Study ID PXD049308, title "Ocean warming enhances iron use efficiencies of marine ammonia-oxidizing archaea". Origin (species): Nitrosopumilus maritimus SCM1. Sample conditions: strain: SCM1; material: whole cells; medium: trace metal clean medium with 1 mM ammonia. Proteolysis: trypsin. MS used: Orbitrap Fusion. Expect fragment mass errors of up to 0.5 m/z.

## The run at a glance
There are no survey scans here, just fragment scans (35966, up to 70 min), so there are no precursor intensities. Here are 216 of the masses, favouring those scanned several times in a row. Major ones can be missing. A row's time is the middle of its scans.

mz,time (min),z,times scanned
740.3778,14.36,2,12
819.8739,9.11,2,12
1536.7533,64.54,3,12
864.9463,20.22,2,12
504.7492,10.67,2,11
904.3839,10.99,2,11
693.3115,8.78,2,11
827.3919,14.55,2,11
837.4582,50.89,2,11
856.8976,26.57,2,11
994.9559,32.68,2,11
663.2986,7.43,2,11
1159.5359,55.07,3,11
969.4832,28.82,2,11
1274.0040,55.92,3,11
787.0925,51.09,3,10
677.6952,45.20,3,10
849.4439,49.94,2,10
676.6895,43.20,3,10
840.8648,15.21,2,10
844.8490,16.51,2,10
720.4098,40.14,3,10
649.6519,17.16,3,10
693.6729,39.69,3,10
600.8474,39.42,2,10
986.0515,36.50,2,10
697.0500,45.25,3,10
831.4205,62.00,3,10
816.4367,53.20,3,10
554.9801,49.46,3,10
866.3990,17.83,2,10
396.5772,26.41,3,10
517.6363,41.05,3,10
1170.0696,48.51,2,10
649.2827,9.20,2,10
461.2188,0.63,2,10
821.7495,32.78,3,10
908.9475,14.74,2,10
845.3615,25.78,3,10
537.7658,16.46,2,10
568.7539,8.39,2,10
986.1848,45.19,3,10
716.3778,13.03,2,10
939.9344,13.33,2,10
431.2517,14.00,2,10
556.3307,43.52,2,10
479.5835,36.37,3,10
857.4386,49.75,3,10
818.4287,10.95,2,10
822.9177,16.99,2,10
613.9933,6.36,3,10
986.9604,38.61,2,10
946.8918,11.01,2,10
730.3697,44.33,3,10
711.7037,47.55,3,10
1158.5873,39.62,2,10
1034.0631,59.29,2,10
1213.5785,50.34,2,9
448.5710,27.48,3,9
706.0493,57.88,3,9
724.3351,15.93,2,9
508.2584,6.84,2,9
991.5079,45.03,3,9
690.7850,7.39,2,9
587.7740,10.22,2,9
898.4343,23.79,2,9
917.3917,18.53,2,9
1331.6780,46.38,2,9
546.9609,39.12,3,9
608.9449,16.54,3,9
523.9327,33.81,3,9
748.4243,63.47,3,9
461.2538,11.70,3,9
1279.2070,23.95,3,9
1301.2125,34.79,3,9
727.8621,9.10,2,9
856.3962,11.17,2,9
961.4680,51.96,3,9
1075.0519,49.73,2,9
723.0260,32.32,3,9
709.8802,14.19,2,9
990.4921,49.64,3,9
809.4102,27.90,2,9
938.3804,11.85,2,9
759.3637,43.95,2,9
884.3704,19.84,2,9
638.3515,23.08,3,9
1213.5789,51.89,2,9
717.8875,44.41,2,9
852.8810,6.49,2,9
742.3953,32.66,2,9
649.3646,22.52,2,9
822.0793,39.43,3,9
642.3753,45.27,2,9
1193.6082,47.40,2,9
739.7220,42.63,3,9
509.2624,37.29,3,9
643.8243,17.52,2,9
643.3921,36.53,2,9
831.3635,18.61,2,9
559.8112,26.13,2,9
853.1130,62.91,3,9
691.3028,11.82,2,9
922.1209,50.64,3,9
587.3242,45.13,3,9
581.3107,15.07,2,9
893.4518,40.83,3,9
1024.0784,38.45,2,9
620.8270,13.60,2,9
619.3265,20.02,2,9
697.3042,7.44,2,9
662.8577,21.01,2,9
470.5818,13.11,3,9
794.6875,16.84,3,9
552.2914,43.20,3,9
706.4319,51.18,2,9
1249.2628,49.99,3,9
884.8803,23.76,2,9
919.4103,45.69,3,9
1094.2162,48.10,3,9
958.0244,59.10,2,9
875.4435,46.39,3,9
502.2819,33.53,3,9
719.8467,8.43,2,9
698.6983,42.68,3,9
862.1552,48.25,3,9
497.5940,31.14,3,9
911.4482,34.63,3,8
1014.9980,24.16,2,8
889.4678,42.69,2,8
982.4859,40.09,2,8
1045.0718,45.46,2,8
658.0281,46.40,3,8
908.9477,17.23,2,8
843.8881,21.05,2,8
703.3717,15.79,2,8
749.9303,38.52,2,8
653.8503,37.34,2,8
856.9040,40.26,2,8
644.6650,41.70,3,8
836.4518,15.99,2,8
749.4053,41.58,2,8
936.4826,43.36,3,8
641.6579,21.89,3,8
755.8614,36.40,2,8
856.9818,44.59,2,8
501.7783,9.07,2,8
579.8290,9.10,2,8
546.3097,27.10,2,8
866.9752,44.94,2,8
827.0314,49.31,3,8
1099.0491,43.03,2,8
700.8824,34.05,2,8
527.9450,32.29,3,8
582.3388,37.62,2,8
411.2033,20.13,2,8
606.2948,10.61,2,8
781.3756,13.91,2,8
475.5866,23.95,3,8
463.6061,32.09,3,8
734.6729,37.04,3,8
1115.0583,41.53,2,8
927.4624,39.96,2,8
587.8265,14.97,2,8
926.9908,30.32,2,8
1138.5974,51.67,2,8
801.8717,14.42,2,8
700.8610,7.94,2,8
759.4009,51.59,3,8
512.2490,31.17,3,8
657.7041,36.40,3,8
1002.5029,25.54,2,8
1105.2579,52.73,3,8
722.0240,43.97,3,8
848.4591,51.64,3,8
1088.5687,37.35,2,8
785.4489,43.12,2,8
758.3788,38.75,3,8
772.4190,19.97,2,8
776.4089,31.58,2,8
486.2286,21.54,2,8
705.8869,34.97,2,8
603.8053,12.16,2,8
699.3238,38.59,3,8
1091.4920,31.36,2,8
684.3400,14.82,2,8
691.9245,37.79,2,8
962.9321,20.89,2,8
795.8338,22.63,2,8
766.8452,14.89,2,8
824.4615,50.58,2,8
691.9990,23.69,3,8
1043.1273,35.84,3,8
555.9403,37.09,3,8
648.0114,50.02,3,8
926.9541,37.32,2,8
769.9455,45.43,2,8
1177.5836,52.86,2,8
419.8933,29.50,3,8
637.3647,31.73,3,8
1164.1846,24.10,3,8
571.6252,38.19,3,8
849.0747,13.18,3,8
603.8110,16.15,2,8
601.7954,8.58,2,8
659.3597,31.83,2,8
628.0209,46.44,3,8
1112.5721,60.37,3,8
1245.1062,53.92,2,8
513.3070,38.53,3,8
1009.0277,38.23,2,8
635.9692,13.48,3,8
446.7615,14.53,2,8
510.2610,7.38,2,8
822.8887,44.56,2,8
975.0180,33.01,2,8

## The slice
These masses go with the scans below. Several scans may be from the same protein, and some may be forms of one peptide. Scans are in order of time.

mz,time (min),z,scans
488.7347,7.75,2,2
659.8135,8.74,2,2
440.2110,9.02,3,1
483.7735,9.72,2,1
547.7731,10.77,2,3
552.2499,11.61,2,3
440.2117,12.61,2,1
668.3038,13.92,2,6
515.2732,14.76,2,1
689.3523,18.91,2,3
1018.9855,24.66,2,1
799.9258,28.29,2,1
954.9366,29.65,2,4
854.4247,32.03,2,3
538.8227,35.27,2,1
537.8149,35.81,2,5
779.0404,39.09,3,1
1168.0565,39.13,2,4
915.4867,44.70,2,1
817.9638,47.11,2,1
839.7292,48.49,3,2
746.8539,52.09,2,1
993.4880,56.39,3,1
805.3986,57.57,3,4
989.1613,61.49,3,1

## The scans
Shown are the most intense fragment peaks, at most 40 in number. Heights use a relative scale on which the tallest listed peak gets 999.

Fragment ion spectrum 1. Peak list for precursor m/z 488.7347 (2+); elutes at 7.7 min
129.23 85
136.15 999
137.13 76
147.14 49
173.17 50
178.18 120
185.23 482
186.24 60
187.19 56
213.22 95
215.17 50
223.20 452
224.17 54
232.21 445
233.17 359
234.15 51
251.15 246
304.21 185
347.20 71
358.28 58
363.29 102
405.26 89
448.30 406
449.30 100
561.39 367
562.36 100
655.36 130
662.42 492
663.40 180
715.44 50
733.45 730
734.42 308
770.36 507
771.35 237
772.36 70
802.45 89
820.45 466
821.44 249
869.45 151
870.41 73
Ions assigned:
  147.14 y1 +K
  185.23 b2 +AL
  129.23 y1-H2O
  802.45 a7
Proposed peptide: ALEC(cam)PVC(cam)K
Confidence: probable, 90%
Protein: Uncharacterized protein (Nmar_0885, A9A270)

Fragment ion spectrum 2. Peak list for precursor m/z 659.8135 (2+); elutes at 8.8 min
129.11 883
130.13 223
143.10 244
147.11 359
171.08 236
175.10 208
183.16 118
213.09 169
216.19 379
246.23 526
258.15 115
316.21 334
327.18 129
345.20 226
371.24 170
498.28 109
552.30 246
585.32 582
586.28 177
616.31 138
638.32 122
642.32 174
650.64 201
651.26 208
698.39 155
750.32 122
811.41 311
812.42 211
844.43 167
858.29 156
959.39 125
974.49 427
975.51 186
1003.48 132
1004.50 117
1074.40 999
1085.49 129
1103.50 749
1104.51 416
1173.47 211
Ions assigned:
  147.11 y1 +K
  811.41 y7
  974.49 y8 +Y
  1103.50 y9 +E
  552.30 y9++
  616.31 y10++ +K
  216.19 b2 +SK
  345.20 b3 +E
  129.11 y1-H2O
  258.15 y2-H2O
  1085.49 y9-H2O
  327.18 b3-H2O
  638.32 a6
  650.64 prec-H2O++
  812.42 y7 M+1
  975.51 y8 M+1
  1104.51 y9 M+1
Proposed peptide: SKEYSAETFEK
Confidence: secure, 99%
Protein: Alkyl hydroperoxide reductase/ Thiol specific antioxidant/ Mal allergen (Nmar_1252, A9A1G9)

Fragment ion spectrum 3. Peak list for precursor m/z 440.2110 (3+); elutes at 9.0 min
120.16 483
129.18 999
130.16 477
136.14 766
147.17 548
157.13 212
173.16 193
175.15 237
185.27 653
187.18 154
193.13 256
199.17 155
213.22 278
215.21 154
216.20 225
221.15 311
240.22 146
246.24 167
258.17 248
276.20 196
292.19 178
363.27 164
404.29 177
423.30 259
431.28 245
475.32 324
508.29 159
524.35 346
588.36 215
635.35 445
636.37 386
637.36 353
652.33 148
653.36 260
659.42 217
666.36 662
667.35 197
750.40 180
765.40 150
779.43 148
Ions assigned:
  147.17 y1 +K
  276.20 y2 +E
  423.30 y3 +F
  524.35 y4 +T
  653.36 y5 +E
  216.20 b2 +SK
  173.16 b3++ +E
  508.29 b4 +Y
  666.36 b6 +SA
  129.18 y1-H2O
  258.17 y2-H2O
  199.17 b2-NH3
  120.16 imm(F)
  136.14 imm(Y)
  667.35 b6 M+1
Proposed peptide: SKEYSAETFEK
Confidence: secure, 99%
Protein: Alkyl hydroperoxide reductase/ Thiol specific antioxidant/ Mal allergen (Nmar_1252, A9A1G9)

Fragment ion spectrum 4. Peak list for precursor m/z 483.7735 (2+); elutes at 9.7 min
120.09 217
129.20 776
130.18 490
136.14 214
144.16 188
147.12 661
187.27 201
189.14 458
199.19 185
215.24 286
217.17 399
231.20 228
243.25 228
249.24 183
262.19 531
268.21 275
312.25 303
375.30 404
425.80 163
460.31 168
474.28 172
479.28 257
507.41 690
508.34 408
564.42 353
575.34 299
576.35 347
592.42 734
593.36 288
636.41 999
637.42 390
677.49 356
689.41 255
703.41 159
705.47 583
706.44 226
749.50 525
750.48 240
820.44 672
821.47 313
Ions assigned:
  147.12 y1 +K
  262.19 y2 +D
  375.30 y3 +I
  268.21 b2 +(pyro)-QR
  479.28 b4 +PN
  592.42 b5 +I
  705.47 b6 +I
  820.44 b7 +D
  129.20 y1-H2O
  575.34 b5-NH3
  593.36 b5 M+1
  706.44 b6 M+1
  821.47 b7 M+1
Proposed peptide: (pyro)-QRPNIIDK
Confidence: secure, 99%
Protein: Heat shock protein Hsp20 (Nmar_1708, A9A2S7)

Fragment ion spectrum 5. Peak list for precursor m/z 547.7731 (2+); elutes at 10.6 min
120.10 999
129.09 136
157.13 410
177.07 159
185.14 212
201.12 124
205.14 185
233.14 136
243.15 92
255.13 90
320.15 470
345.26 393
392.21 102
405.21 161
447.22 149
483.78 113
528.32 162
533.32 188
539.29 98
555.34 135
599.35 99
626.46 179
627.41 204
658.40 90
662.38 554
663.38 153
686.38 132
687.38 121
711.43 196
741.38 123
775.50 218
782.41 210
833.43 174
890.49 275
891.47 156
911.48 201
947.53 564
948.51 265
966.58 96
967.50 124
Ions assigned:
  345.26 y3 +PTK
  533.32 y5 +ST
  662.38 y6 +E
  775.50 y7 +I
  890.49 y8 +D
  947.53 y9 +G
  205.14 b2 +FG
  320.15 b3 +D
  129.09 y1-H2O
  177.07 a2
  405.21 a4
  663.38 y6 M+1
  891.47 y8 M+1
Proposed peptide: FGDIESTPTK
Confidence: secure, 99%
Protein: Uncharacterized protein (Nmar_0195, A9A1X0)

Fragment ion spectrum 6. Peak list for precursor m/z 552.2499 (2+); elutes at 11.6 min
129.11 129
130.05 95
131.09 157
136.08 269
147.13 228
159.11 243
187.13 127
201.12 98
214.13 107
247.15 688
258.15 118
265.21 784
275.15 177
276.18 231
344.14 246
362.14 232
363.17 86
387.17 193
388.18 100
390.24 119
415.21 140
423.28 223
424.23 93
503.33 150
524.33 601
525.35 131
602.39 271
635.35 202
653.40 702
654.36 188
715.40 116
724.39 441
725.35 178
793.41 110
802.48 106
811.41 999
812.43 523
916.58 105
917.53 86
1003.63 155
Against scan 3, the neutral mass is about 215.13 Da lighter. The peaks in common include that scan's y1, y2, y3, y4 and y5.
Ions assigned:
  147.13 y1 +K
  276.18 y2 +E
  423.28 y3 +F
  524.33 y4 +T
  653.40 y5 +E
  724.39 y6 +A
  811.41 y7 +S
  129.11 y1-H2O
  258.15 y2-H2O
  635.35 y5-H2O
  793.41 y7-H2O
  275.15 b2-H2O
  362.14 b3-H2O
  265.21 a2
  136.08 imm(Y)
  525.35 y4 M+1
  654.36 y5 M+1
  725.35 y6 M+1
  812.43 y7 M+1
Proposed peptide: EYSAETFEK
Confidence: secure, 99%
Protein: Alkyl hydroperoxide reductase/ Thiol specific antioxidant/ Mal allergen (Nmar_1252, A9A1G9)

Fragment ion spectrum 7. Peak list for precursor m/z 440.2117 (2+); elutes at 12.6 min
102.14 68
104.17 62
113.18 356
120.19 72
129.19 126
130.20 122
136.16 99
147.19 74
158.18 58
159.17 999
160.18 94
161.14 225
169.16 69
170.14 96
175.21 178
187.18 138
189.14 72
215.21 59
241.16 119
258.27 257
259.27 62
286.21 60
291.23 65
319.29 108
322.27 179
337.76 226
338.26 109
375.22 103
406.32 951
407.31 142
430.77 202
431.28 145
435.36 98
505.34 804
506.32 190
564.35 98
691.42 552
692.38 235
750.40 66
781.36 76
Ions assigned:
  175.21 y1 +R
  319.29 y3 +SG
  406.32 y4 +S
  505.34 y5 +V
  691.42 y6 +W
  189.14 b2 +GM
  375.22 b3 +W
  158.18 y1-NH3
  215.21 y2-NH3
  161.14 a2
  431.28 prec-H2O++
  104.17 imm(M)
  159.17 imm(W)
  407.31 y4 M+1
  506.32 y5 M+1
  692.38 y6 M+1
Proposed peptide: GMWVSSGR
Confidence: secure, 99%
Protein: Uncharacterized protein (Nmar_0195, A9A1X0)

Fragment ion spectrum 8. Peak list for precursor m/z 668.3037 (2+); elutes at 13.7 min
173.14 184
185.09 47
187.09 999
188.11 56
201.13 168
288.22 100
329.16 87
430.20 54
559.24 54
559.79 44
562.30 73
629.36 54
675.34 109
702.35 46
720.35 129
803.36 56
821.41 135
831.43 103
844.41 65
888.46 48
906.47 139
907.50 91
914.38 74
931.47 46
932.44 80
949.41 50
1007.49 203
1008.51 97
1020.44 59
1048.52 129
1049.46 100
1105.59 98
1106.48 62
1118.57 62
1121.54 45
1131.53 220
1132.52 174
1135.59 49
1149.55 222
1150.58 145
Ions assigned:
  187.09 y2 +PA
  288.22 y3 +T
  629.36 y6 +HGF
  906.47 y9 +GGY
  1007.49 y10 +T
  1135.59 y11 +Q
  201.13 b2 +AE
  329.16 b3 +Q
  430.20 b4 +T
  844.41 b8
  1048.52 b10 +GF
  1149.55 b11 +T
  831.43 y8-H2O
  888.46 y9-H2O
  1118.57 y11-NH3
  1131.53 b11-H2O
  173.14 a2
  1020.44 a10
  1121.54 a11
  907.50 y9 M+1
  1008.51 y10 M+1
  1049.46 b10 M+1
  1150.58 b11 M+1
Proposed peptide: AEQTGGYHGFTPA
Confidence: secure, 99%
Protein: Glyoxalase/bleomycin resistance protein/dioxygenase (Nmar_0853, A9A1B4)

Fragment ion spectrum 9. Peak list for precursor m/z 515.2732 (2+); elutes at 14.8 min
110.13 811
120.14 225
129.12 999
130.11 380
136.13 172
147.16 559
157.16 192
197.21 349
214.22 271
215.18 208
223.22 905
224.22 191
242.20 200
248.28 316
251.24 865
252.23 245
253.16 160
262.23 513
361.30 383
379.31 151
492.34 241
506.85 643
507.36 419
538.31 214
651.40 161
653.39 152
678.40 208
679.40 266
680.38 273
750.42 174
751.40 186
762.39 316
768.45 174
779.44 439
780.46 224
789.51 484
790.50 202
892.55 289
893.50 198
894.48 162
Ions assigned:
  147.16 y1 +K
  262.23 y2 +D
  538.31 y4 +FE
  651.40 y5 +I
  779.44 y6 +Q
  892.55 y7 +I
  251.24 b2 +HI
  379.31 b3 +Q
  492.34 b4 +I
  768.45 b6 +FE
  129.12 y1-H2O
  361.30 b3-H2O
  750.42 b6-H2O
  751.40 b6-NH3
  223.22 a2
  120.14 imm(F)
  780.46 y6 M+1
  893.50 y7 M+1
Proposed peptide: HIQIFEDK
Confidence: secure, 99%
Protein: Uncharacterized protein (Nmar_1270, A9A1I7)

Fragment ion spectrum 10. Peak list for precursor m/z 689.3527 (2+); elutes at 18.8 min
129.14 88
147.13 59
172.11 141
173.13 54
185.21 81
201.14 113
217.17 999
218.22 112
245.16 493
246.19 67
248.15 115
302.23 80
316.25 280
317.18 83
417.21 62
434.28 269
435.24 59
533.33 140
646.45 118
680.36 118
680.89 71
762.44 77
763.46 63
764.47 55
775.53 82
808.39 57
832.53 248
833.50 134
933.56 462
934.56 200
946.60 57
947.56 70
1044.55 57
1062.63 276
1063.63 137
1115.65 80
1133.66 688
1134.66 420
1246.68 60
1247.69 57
Ions assigned:
  147.13 y1 +K
  248.15 y2 +T
  434.28 y4 +GE
  533.33 y5 +V
  646.45 y6 +I
  775.53 y7 +E
  832.53 y8 +G
  933.56 y9 +T
  1062.63 y10 +E
  1133.66 y11 +A
  1246.68 y12 +L
  245.16 b2 +ML
  316.25 b3 +A
  129.14 y1-H2O
  1044.55 y10-H2O
  1115.65 y11-H2O
  217.17 a2
  680.36 prec-H2O++
  435.24 y4 M+1
  833.50 y8 M+1
  934.56 y9 M+1
  1063.63 y10 M+1
  1134.66 y11 M+1
  1247.69 y12 M+1
Proposed peptide: MLAETGEIVGETK
Confidence: secure, 99%
Protein: Alkyl hydroperoxide reductase/ Thiol specific antioxidant/ Mal allergen (Nmar_1252, A9A1G9)

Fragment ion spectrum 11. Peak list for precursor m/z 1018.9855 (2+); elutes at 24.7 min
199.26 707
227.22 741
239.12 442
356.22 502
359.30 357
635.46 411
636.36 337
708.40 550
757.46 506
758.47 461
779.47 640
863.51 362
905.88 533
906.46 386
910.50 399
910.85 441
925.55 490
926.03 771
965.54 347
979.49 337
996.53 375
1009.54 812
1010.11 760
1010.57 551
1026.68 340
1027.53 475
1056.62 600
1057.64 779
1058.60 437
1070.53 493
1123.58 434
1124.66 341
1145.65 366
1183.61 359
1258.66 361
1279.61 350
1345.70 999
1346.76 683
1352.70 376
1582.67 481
Ions assigned:
  708.40 y6
  779.47 y7 +A
  965.54 y8 +W
  1123.58 y10 +SA
  1352.70 y12 +ND
  1582.67 y14 +DD
  905.88 y16++ +EV
  227.22 b2 +II
  356.22 b3 +E
  1258.66 b11
  199.26 a2
  1010.11 prec-H2O++
  1124.66 y10 M+1
Proposed peptide: IIEVDDNDSAWAGNDFKK
Confidence: probable, 90%
Protein: Uncharacterized protein (Nmar_0195, A9A1X0)

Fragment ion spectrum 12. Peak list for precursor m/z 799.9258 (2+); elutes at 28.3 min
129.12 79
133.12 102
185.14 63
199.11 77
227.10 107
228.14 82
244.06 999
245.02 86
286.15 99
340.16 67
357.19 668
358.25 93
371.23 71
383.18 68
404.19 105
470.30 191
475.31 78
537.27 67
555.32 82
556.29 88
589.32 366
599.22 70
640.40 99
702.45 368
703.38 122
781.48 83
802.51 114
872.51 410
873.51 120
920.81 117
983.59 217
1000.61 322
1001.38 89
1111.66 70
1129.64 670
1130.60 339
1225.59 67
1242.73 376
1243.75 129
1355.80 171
Ions assigned:
  404.19 y3 +QEK
  475.31 y4 +A
  589.32 y5 +N
  702.45 y6 +I
  872.51 y8 +AV
  1000.61 y9 +Q
  1129.64 y10 +E
  1242.73 y11 +L
  1355.80 y12 +L
  244.06 b2 +DQ
  357.19 b3 +L
  470.30 b4 +L
  599.22 b5 +E
  129.12 y1-H2O
  983.59 y9-NH3
  1111.66 y10-H2O
  556.29 y10-H2O++
  1225.59 y11-NH3
  227.10 b2-NH3
  340.16 b3-NH3
  781.48 b7-NH3
  358.25 b3 M+1
  703.38 y6 M+1
  873.51 y8 M+1
  1130.60 y10 M+1
  1243.75 y11 M+1
Proposed peptide: DQLLEQAVINAQEK
Confidence: secure, 99%
Protein: Outer membrane protein (Nmar_1360, A9A2L7)

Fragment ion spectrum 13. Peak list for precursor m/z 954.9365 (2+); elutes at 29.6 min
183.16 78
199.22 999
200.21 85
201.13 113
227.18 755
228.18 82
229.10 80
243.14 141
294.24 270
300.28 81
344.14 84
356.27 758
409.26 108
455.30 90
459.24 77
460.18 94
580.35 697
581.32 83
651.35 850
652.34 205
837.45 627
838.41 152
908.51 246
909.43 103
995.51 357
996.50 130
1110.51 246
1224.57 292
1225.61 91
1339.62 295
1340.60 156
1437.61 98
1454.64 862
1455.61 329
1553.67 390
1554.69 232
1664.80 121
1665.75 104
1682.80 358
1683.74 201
Compared with scan 11, the neutral mass is about 128.10 Da lighter. Recurring here: that scan's b2 and b3. Moved by the same mass: scan 11's y6 to 580.35 (y5 here), y7 to 651.35 (y6 here), y8 to 837.45 (y7 here), y10 to 995.51 (y9 here), y12 to 1224.57 (y11 here).
Ions assigned:
  294.24 y2 +FK
  409.26 y3 +D
  580.35 y5 +GN
  651.35 y6 +A
  837.45 y7 +W
  908.51 y8 +A
  995.51 y9 +S
  1110.51 y10 +D
  1224.57 y11 +N
  1339.62 y12 +D
  1454.64 y13 +D
  1553.67 y14 +V
  1682.80 y15 +E
  227.18 b2 +II
  356.27 b3 +E
  455.30 b4 +V
  1437.61 y13-NH3
  1664.80 y15-H2O
  199.22 a2
  581.32 y5 M+1
  652.34 y6 M+1
  838.41 y7 M+1
  909.43 y8 M+1
  996.50 y9 M+1
  1225.61 y11 M+1
  1340.60 y12 M+1
  1455.61 y13 M+1
  1554.69 y14 M+1
  1683.74 y15 M+1
Proposed peptide: IIEVDDNDSAWAGNDFK
Confidence: secure, 99%
Protein: Uncharacterized protein (Nmar_0195, A9A1X0)

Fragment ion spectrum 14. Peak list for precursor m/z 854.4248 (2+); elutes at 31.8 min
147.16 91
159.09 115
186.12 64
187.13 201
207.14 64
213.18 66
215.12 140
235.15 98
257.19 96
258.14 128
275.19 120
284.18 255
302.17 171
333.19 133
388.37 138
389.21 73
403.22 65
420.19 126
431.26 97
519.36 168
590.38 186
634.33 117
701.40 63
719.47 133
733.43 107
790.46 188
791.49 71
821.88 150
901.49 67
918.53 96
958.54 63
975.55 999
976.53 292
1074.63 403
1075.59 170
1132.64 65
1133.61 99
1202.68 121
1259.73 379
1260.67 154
Ions assigned:
  147.16 y1 +K
  275.19 y2 +Q
  388.37 y3 +I
  519.36 y4 +M
  590.38 y5 +A
  719.47 y6 +E
  975.55 y9 +GQA
  1074.63 y10 +V
  1202.68 y11 +Q
  1259.73 y12 +G
  215.12 b2 +DV
  302.17 b3 +S
  634.33 b6 +FGQ
  733.43 b7 +V
  257.19 y2-H2O
  258.14 y2-NH3
  701.40 y6-H2O
  958.54 y9-NH3
  284.18 b3-H2O
  431.26 b4-H2O
  187.13 a2
  790.46 y7 or b8
  918.53 y8 or b9
  976.53 y9 M+1
  1075.59 y10 M+1
  1260.67 y12 M+1
Proposed peptide: DVSFGQVGQAEAMIQK
Confidence: secure, 99%
Protein: Alkyl hydroperoxide reductase/ Thiol specific antioxidant/ Mal allergen (Nmar_1252, A9A1G9)

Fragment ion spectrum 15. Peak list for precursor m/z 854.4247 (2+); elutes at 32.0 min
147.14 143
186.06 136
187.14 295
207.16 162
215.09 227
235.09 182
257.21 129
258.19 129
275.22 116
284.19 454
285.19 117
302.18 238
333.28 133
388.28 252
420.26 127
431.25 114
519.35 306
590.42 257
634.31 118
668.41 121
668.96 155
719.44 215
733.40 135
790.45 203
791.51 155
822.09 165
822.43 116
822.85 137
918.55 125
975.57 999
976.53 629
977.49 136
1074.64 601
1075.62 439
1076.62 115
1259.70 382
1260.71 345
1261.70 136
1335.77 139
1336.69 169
The same precursor as scan 14 and at about the same time. Recurring here: scan 14's y2, y3, y4, y5, y6, y9, y10 and y12.
Ions assigned:
  147.14 y1 +K
  275.22 y2 +Q
  388.28 y3 +I
  519.35 y4 +M
  590.42 y5 +A
  719.44 y6 +E
  918.55 y8 +QA
  975.57 y9 +G
  1074.64 y10 +V
  1259.70 y12 +GQ
  215.09 b2 +DV
  302.18 b3 +S
  634.31 b6 +FGQ
  733.40 b7 +V
  257.21 y2-H2O
  258.19 y2-NH3
  284.19 b3-H2O
  431.25 b4-H2O
  187.14 a2
  790.45 y7 or b8
  976.53 y9 M+1
  1075.62 y10 M+1
  1260.71 y12 M+1
Proposed peptide: DVSFGQVGQAEAMIQK
Confidence: secure, 99%
Protein: Alkyl hydroperoxide reductase/ Thiol specific antioxidant/ Mal allergen (Nmar_1252, A9A1G9)

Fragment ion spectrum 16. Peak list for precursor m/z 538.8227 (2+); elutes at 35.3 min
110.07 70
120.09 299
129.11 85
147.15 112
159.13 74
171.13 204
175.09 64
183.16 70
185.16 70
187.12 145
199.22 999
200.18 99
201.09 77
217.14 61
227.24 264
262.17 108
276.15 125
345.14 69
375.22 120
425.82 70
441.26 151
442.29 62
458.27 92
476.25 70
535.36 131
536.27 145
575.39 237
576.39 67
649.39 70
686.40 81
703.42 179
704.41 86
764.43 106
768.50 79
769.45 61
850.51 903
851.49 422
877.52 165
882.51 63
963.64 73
Ions assigned:
  147.15 y1 +K
  262.17 y2 +D
  375.22 y3 +I
  575.39 y5 +SI
  703.42 y6 +Q
  850.51 y7 +F
  425.82 y7++
  963.64 y8 +I
  227.24 b2 +LI
  129.11 y1-H2O
  686.40 y6-NH3
  199.22 a2
  120.09 imm(F)
  576.39 y5 M+1
  704.41 y6 M+1
  851.49 y7 M+1
Proposed peptide: LIFQSIIDK
Confidence: secure, 99%
Protein: NAD-dependent epimerase/dehydratase (Nmar_0084, A9A123)

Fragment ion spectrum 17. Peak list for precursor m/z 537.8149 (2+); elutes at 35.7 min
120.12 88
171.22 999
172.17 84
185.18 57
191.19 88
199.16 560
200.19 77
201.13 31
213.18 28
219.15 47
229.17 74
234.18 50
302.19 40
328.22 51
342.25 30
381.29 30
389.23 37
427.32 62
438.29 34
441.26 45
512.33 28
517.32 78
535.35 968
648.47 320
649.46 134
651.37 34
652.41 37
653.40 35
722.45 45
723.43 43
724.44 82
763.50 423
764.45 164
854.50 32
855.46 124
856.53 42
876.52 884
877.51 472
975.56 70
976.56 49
Ions assigned:
  234.18 y2 +SK
  381.29 y3 +F
  438.29 y4 +G
  535.35 y5 +P
  648.47 y6 +I
  763.50 y7 +D
  876.52 y8 +I
  975.56 y9 +V
  199.16 b2 +VV
  427.32 b4 +ID
  517.32 y5-H2O
  171.22 a2
  512.33 a5
  120.12 imm(F)
  649.46 y6 M+1
  764.45 y7 M+1
  877.51 y8 M+1
  976.56 y9 M+1
Proposed peptide: VVIDIPGFSK
Confidence: secure, 99%
Protein: Heat shock protein Hsp20 (Nmar_1708, A9A2S7)

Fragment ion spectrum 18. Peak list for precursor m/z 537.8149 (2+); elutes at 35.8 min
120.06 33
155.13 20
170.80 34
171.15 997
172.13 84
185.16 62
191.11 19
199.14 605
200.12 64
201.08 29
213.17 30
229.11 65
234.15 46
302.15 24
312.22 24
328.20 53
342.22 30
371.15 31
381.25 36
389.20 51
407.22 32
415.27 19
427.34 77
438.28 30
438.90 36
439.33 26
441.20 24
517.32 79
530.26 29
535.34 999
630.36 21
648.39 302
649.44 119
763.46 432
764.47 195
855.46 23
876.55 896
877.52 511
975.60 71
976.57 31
Same precursor as scan 17 and at about the same time. Shared peaks include scan 17's y2, y3, y4, y5, y6, y7, y8 and y9.
Ions assigned:
  234.15 y2 +SK
  381.25 y3 +F
  438.28 y4 +G
  535.34 y5 +P
  648.39 y6 +I
  763.46 y7 +D
  876.55 y8 +I
  438.90 y8++
  975.60 y9 +V
  199.14 b2 +VV
  312.22 b3 +I
  427.34 b4 +D
  517.32 y5-H2O
  630.36 y6-H2O
  171.15 a2
  120.06 imm(F)
  649.44 y6 M+1
  764.47 y7 M+1
  877.52 y8 M+1
  976.57 y9 M+1
Proposed peptide: VVIDIPGFSK
Confidence: secure, 99%
Protein: Heat shock protein Hsp20 (Nmar_1708, A9A2S7)

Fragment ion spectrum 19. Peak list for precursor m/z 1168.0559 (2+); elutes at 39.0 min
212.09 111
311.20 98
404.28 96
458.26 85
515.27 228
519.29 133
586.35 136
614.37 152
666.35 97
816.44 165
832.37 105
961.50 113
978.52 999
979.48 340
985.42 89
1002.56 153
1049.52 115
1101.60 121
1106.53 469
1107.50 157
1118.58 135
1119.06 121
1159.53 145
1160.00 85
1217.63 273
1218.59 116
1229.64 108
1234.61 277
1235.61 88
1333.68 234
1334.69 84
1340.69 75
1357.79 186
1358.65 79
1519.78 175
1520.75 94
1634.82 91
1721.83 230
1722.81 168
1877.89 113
Ions assigned:
  404.28 y3 +QEK
  519.29 y4 +D
  666.35 y5 +F
  978.52 y8 +PTN
  1049.52 y9 +A
  1106.53 y10 +G
  1234.61 y11 +Q
  1333.68 y12 +V
  1519.78 y13 +W
  1634.82 y14 +D
  1721.83 y15 +S
  1877.89 y17 +GV
  1118.58 y20++ +PNF
  311.20 b3 +VPN
  458.26 b4 +F
  515.27 b5 +G
  614.37 b6 +V
  816.44 b8 +SD
  1002.56 b9 +W
  1101.60 b10 +V
  1229.64 b11 +Q
  1357.79 b13 +GA
  961.50 y8-NH3
  1217.63 y11-NH3
  985.42 b9-NH3
  1340.69 b13-NH3
  586.35 a6
  979.48 y8 M+1
  1107.50 y10 M+1
  1218.59 y11-NH3 M+1
  1235.61 y11 M+1
  1334.69 y12 M+1
  1358.65 b13 M+1
  1520.75 y13 M+1
  1722.81 y15 M+1
Proposed peptide: VPNFGVSDWVQGAPTNFDQEK
Confidence: secure, 99%
Protein: Alkyl hydroperoxide reductase/ Thiol specific antioxidant/ Mal allergen (Nmar_1252, A9A1G9)

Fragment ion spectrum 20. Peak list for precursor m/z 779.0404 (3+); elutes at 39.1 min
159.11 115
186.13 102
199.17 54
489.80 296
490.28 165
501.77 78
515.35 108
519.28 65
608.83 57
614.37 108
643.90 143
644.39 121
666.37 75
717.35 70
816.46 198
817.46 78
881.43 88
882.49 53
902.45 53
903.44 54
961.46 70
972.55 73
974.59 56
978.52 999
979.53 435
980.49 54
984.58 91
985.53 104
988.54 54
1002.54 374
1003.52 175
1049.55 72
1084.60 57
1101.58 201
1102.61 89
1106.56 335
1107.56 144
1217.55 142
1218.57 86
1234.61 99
The same neutral mass as scan 19, at another charge and at about the same time. The peaks in common include scan 19's b9, b10, y4, y5, y8, y9, y10 and y11.
Ions assigned:
  519.28 y4
  666.37 y5 +F
  881.43 y7 +TN
  978.52 y8 +P
  489.80 y8++
  1049.55 y9 +A
  1106.56 y10 +G
  1234.61 y11 +Q
  515.35 b5
  614.37 b6 +V
  816.46 b8 +SD
  1002.54 b9 +W
  501.77 b9++
  1101.58 b10 +V
  643.90 b12++ +QG
  961.46 y8-NH3
  1217.55 y11-NH3
  608.83 y11-H2O++
  984.58 b9-H2O
  985.53 b9-NH3
  1084.60 b10-NH3
  974.59 a9
  159.11 imm(W)
  817.46 b8 M+1
  882.49 y7 M+1
  979.53 y8 M+1
  1003.52 b9 M+1
  1102.61 b10 M+1
  1107.56 y10 M+1
  1218.57 y11-NH3 M+1
Proposed peptide: VPNFGVSDWVQGAPTNFDQEK
Confidence: secure, 99%
Protein: Alkyl hydroperoxide reductase/ Thiol specific antioxidant/ Mal allergen (Nmar_1252, A9A1G9)

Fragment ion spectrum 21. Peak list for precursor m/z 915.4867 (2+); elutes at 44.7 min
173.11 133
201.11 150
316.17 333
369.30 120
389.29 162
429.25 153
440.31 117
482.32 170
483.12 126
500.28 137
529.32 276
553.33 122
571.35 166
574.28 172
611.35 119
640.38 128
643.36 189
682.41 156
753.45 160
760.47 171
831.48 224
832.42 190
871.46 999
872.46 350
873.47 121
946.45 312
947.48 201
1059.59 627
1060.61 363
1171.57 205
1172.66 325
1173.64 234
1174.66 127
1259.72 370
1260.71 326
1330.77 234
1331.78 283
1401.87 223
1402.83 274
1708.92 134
Ions assigned:
  389.29 y4
  574.28 y6 +NA
  760.47 y8 +SV
  831.48 y9 +A
  946.45 y10 +D
  1059.59 y11 +I
  1172.66 y12 +I
  1259.72 y13 +S
  1330.77 y14 +A
  1401.87 y15 +A
  201.11 b2 +SL
  316.17 b3 +D
  429.25 b4 +L
  500.28 b5 +A
  571.35 b6 +A
  482.32 b5-H2O
  553.33 b6-H2O
  640.38 b7-H2O
  753.45 b8-H2O
  173.11 a2
  947.48 y10 M+1
  1060.61 y11 M+1
  1173.64 y12 M+1
  1260.71 y13 M+1
Proposed peptide: SLDLAASIIDASVNAGANK
Confidence: secure, 99%
Protein: Outer membrane protein (Nmar_1360, A9A2L7)

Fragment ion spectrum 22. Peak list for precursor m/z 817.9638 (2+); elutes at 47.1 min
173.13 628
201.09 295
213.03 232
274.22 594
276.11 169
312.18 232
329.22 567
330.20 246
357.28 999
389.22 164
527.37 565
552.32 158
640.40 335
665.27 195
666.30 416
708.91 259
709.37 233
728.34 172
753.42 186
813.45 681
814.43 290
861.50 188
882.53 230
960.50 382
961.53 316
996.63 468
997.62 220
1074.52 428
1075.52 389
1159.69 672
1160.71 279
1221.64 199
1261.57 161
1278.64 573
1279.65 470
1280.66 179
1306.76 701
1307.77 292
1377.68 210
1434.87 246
Ions assigned:
  357.28 y3 +PIK
  527.37 y5 +GL
  640.40 y6 +I
  882.53 y8 +EI
  996.63 y9 +N
  1159.69 y10 +Y
  1306.76 y11 +F
  1434.87 y12 +Q
  201.09 b2 +SI
  329.22 b3 +Q
  753.42 b6 +FYN
  1278.64 b11
  708.91 y12-H2O++
  312.18 b3-NH3
  1261.57 b11-NH3
  173.13 a2
  997.62 y9 M+1
  1160.71 y10 M+1
  1279.65 b11 M+1
  1307.77 y11 M+1
Proposed peptide: SIQFYNEIIGLPIK
Confidence: secure, 99%
Protein: Glyoxalase/bleomycin resistance protein/dioxygenase (Nmar_0853, A9A1B4)

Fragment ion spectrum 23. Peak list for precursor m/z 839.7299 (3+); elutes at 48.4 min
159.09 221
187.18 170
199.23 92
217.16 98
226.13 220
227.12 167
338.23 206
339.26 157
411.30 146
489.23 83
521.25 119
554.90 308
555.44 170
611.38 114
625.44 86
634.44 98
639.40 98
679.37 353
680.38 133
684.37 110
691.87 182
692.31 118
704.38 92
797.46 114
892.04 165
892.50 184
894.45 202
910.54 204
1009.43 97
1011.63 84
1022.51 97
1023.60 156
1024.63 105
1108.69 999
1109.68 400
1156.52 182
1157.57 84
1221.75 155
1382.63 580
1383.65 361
Ions assigned:
  338.23 y2 +YR
  679.37 y5 +PED
  1009.43 y8 +DSQ
  1156.52 y9 +F
  1382.63 y11 +PE
  691.87 y11++
  521.25 b4
  797.46 b6 +IY
  1022.51 b8 +PQ
  217.16 a2
  634.44 b5 or y10-H2O++
  894.45 y7 or b7
  680.38 y5 M+1
  1157.57 y9 M+1
  1383.65 y11 M+1
Proposed peptide: IMEFIYPQIPEFDSQPEDYR
Confidence: secure, 99%
Protein: Alkyl hydroperoxide reductase/ Thiol specific antioxidant/ Mal allergen (Nmar_1252, A9A1G9)

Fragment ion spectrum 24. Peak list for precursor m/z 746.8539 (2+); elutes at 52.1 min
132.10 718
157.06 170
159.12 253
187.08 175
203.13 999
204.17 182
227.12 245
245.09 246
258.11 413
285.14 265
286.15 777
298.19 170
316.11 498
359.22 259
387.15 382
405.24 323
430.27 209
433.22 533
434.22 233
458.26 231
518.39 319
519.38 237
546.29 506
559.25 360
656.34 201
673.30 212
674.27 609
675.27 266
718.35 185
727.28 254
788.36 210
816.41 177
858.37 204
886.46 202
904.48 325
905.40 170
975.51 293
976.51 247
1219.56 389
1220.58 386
Ions assigned: none made
Proposed peptide: MEQKALEC(cam)PVC(cam)K
Confidence: probable, 90%
Protein: Uncharacterized protein (Nmar_0885, A9A270)

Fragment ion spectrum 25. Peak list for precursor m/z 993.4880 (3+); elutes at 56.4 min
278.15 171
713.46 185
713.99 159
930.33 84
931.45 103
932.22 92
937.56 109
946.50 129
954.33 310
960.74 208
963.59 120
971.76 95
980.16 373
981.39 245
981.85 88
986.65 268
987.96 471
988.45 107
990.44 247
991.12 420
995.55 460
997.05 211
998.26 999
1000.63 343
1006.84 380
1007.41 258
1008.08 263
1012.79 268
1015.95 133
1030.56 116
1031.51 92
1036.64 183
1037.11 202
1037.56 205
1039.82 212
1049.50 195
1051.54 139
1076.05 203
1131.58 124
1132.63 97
Ions assigned: none made
Proposed peptide: no reliable match

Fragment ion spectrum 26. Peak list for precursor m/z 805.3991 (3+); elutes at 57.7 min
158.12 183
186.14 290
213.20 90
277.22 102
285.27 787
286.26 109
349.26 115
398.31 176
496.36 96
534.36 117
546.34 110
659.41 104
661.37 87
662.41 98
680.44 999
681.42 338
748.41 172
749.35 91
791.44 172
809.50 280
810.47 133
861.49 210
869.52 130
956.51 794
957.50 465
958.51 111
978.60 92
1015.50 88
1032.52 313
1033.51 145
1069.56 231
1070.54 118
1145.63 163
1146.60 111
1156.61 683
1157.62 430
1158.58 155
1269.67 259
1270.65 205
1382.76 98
Ions assigned:
  349.26 y3 +SDK
  496.36 y4 +F
  680.44 y6 +PS
  809.50 y7 +E
  956.51 y8 +F
  1069.56 y9 +L
  1156.61 y10 +S
  1269.67 y11 +I
  1382.76 y12 +L
  186.14 b2 +NA
  285.27 b3 +V
  398.31 b4 +I
  869.52 b9
  1032.52 b10 +Y
  1145.63 b11 +L
  662.41 y6-H2O
  791.44 y7-H2O
  1015.50 b10-NH3
  158.12 a2
  681.42 y6 M+1
  810.47 y7 M+1
  957.50 y8 M+1
  1033.51 b10 M+1
  1070.54 y9 M+1
  1146.60 b11 M+1
  1157.62 y10 M+1
  1270.65 y11 M+1
Proposed peptide: NAVISDPDGYLISLFEPSFSDK
Confidence: secure, 99%
Protein: Glyoxalase/bleomycin resistance protein/dioxygenase (Nmar_0853, A9A1B4)

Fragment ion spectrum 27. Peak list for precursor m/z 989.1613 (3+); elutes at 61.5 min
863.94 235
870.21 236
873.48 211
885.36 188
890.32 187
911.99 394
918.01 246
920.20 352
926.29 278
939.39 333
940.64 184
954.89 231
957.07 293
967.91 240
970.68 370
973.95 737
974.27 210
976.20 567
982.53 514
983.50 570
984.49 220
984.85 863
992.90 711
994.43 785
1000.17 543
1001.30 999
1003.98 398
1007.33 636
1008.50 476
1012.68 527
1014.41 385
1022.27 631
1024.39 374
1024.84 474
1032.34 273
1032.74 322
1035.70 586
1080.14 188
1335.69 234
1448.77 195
Ions assigned:
  873.48 y8
  890.32 y24+++
  983.50 prec-H2O+++
Proposed peptide: LALTNSEFDYGVDDLNILVGNFVGDHK
Confidence: uncertain, 60%
Protein: NAD-dependent epimerase/dehydratase (Nmar_0084, A9A123), if the peptide is right

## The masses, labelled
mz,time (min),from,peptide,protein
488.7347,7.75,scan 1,ALEC(cam)PVC(cam)K,Uncharacterized protein (A9A270)
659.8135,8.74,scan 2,SKEYSAETFEK,Alkyl hydroperoxide reductase/ Thiol specific antioxidant/ Mal allergen (A9A1G9)
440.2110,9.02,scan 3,SKEYSAETFEK,Alkyl hydroperoxide reductase/ Thiol specific antioxidant/ Mal allergen (A9A1G9)
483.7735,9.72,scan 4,(pyro)-QRPNIIDK,Heat shock protein Hsp20 (A9A2S7)
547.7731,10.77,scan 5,FGDIESTPTK,Uncharacterized protein (A9A1X0)
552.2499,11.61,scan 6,EYSAETFEK,Alkyl hydroperoxide reductase/ Thiol specific antioxidant/ Mal allergen (A9A1G9)
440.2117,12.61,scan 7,GMWVSSGR,Uncharacterized protein (A9A1X0)
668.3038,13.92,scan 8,AEQTGGYHGFTPA,Glyoxalase/bleomycin resistance protein/dioxygenase (A9A1B4)
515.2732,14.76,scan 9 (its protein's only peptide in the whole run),HIQIFEDK,Uncharacterized protein (A9A1I7) (rests on one peptide)
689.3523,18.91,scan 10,MLAETGEIVGETK,Alkyl hydroperoxide reductase/ Thiol specific antioxidant/ Mal allergen (A9A1G9)
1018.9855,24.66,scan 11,IIEVDDNDSAWAGNDFKK,Uncharacterized protein (A9A1X0)
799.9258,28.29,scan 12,DQLLEQAVINAQEK,Outer membrane protein (A9A2L7)
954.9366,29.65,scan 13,IIEVDDNDSAWAGNDFK,Uncharacterized protein (A9A1X0)
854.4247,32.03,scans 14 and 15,DVSFGQVGQAEAMIQK,Alkyl hydroperoxide reductase/ Thiol specific antioxidant/ Mal allergen (A9A1G9)
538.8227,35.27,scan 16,LIFQSIIDK,NAD-dependent epimerase/dehydratase (A9A123)
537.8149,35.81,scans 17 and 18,VVIDIPGFSK,Heat shock protein Hsp20 (A9A2S7)
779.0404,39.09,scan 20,VPNFGVSDWVQGAPTNFDQEK,Alkyl hydroperoxide reductase/ Thiol specific antioxidant/ Mal allergen (A9A1G9)
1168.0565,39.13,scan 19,VPNFGVSDWVQGAPTNFDQEK,Alkyl hydroperoxide reductase/ Thiol specific antioxidant/ Mal allergen (A9A1G9)
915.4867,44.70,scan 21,SLDLAASIIDASVNAGANK,Outer membrane protein (A9A2L7)
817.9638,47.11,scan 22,SIQFYNEIIGLPIK,Glyoxalase/bleomycin resistance protein/dioxygenase (A9A1B4)
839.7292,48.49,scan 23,IMEFIYPQIPEFDSQPEDYR,Alkyl hydroperoxide reductase/ Thiol specific antioxidant/ Mal allergen (A9A1G9)
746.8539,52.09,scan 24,MEQKALEC(cam)PVC(cam)K,Uncharacterized protein (A9A270)
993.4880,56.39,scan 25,no label,-
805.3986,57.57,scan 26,NAVISDPDGYLISLFEPSFSDK,Glyoxalase/bleomycin resistance protein/dioxygenase (A9A1B4)
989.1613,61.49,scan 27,LALTNSEFDYGVDDLNILVGNFVGDHK (uncertain),"NAD-dependent epimerase/dehydratase (A9A123), if the peptide is right"

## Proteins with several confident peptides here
- Scans 1 and 24: 2 peptides of Uncharacterized protein (Nmar_0885, A9A270). These scans cover residues 1-12 of its 64 residues.
- Scans 2, 3, 6, 10, 14, 15, 19, 20 and 23: 6 peptides of Alkyl hydroperoxide reductase/ Thiol specific antioxidant/ Mal allergen (Nmar_1252, A9A1G9). These scans cover residues 9-29, 87-99, 139-158, 171-181 and 201-216 of its 221 residues.
- Scans 4, 17 and 18: 2 peptides of Heat shock protein Hsp20 (Nmar_1708, A9A2S7). These scans cover residues 37-46 and 78-85 of its 126 residues.
- Scans 5, 7, 11 and 13: 4 peptides of Uncharacterized protein (Nmar_0195, A9A1X0). These scans cover residues 24-41, 66-75 and 79-86 of its 93 residues.
- Scans 8, 22 and 26: 3 peptides of Glyoxalase/bleomycin resistance protein/dioxygenase (Nmar_0853, A9A1B4). These scans cover residues 19-32 and 102-136 of its 136 residues.
- Scans 12 and 21: 2 peptides of Outer membrane protein (Nmar_1360, A9A2L7). These scans cover residues 139-157 and 175-188 of its 258 residues.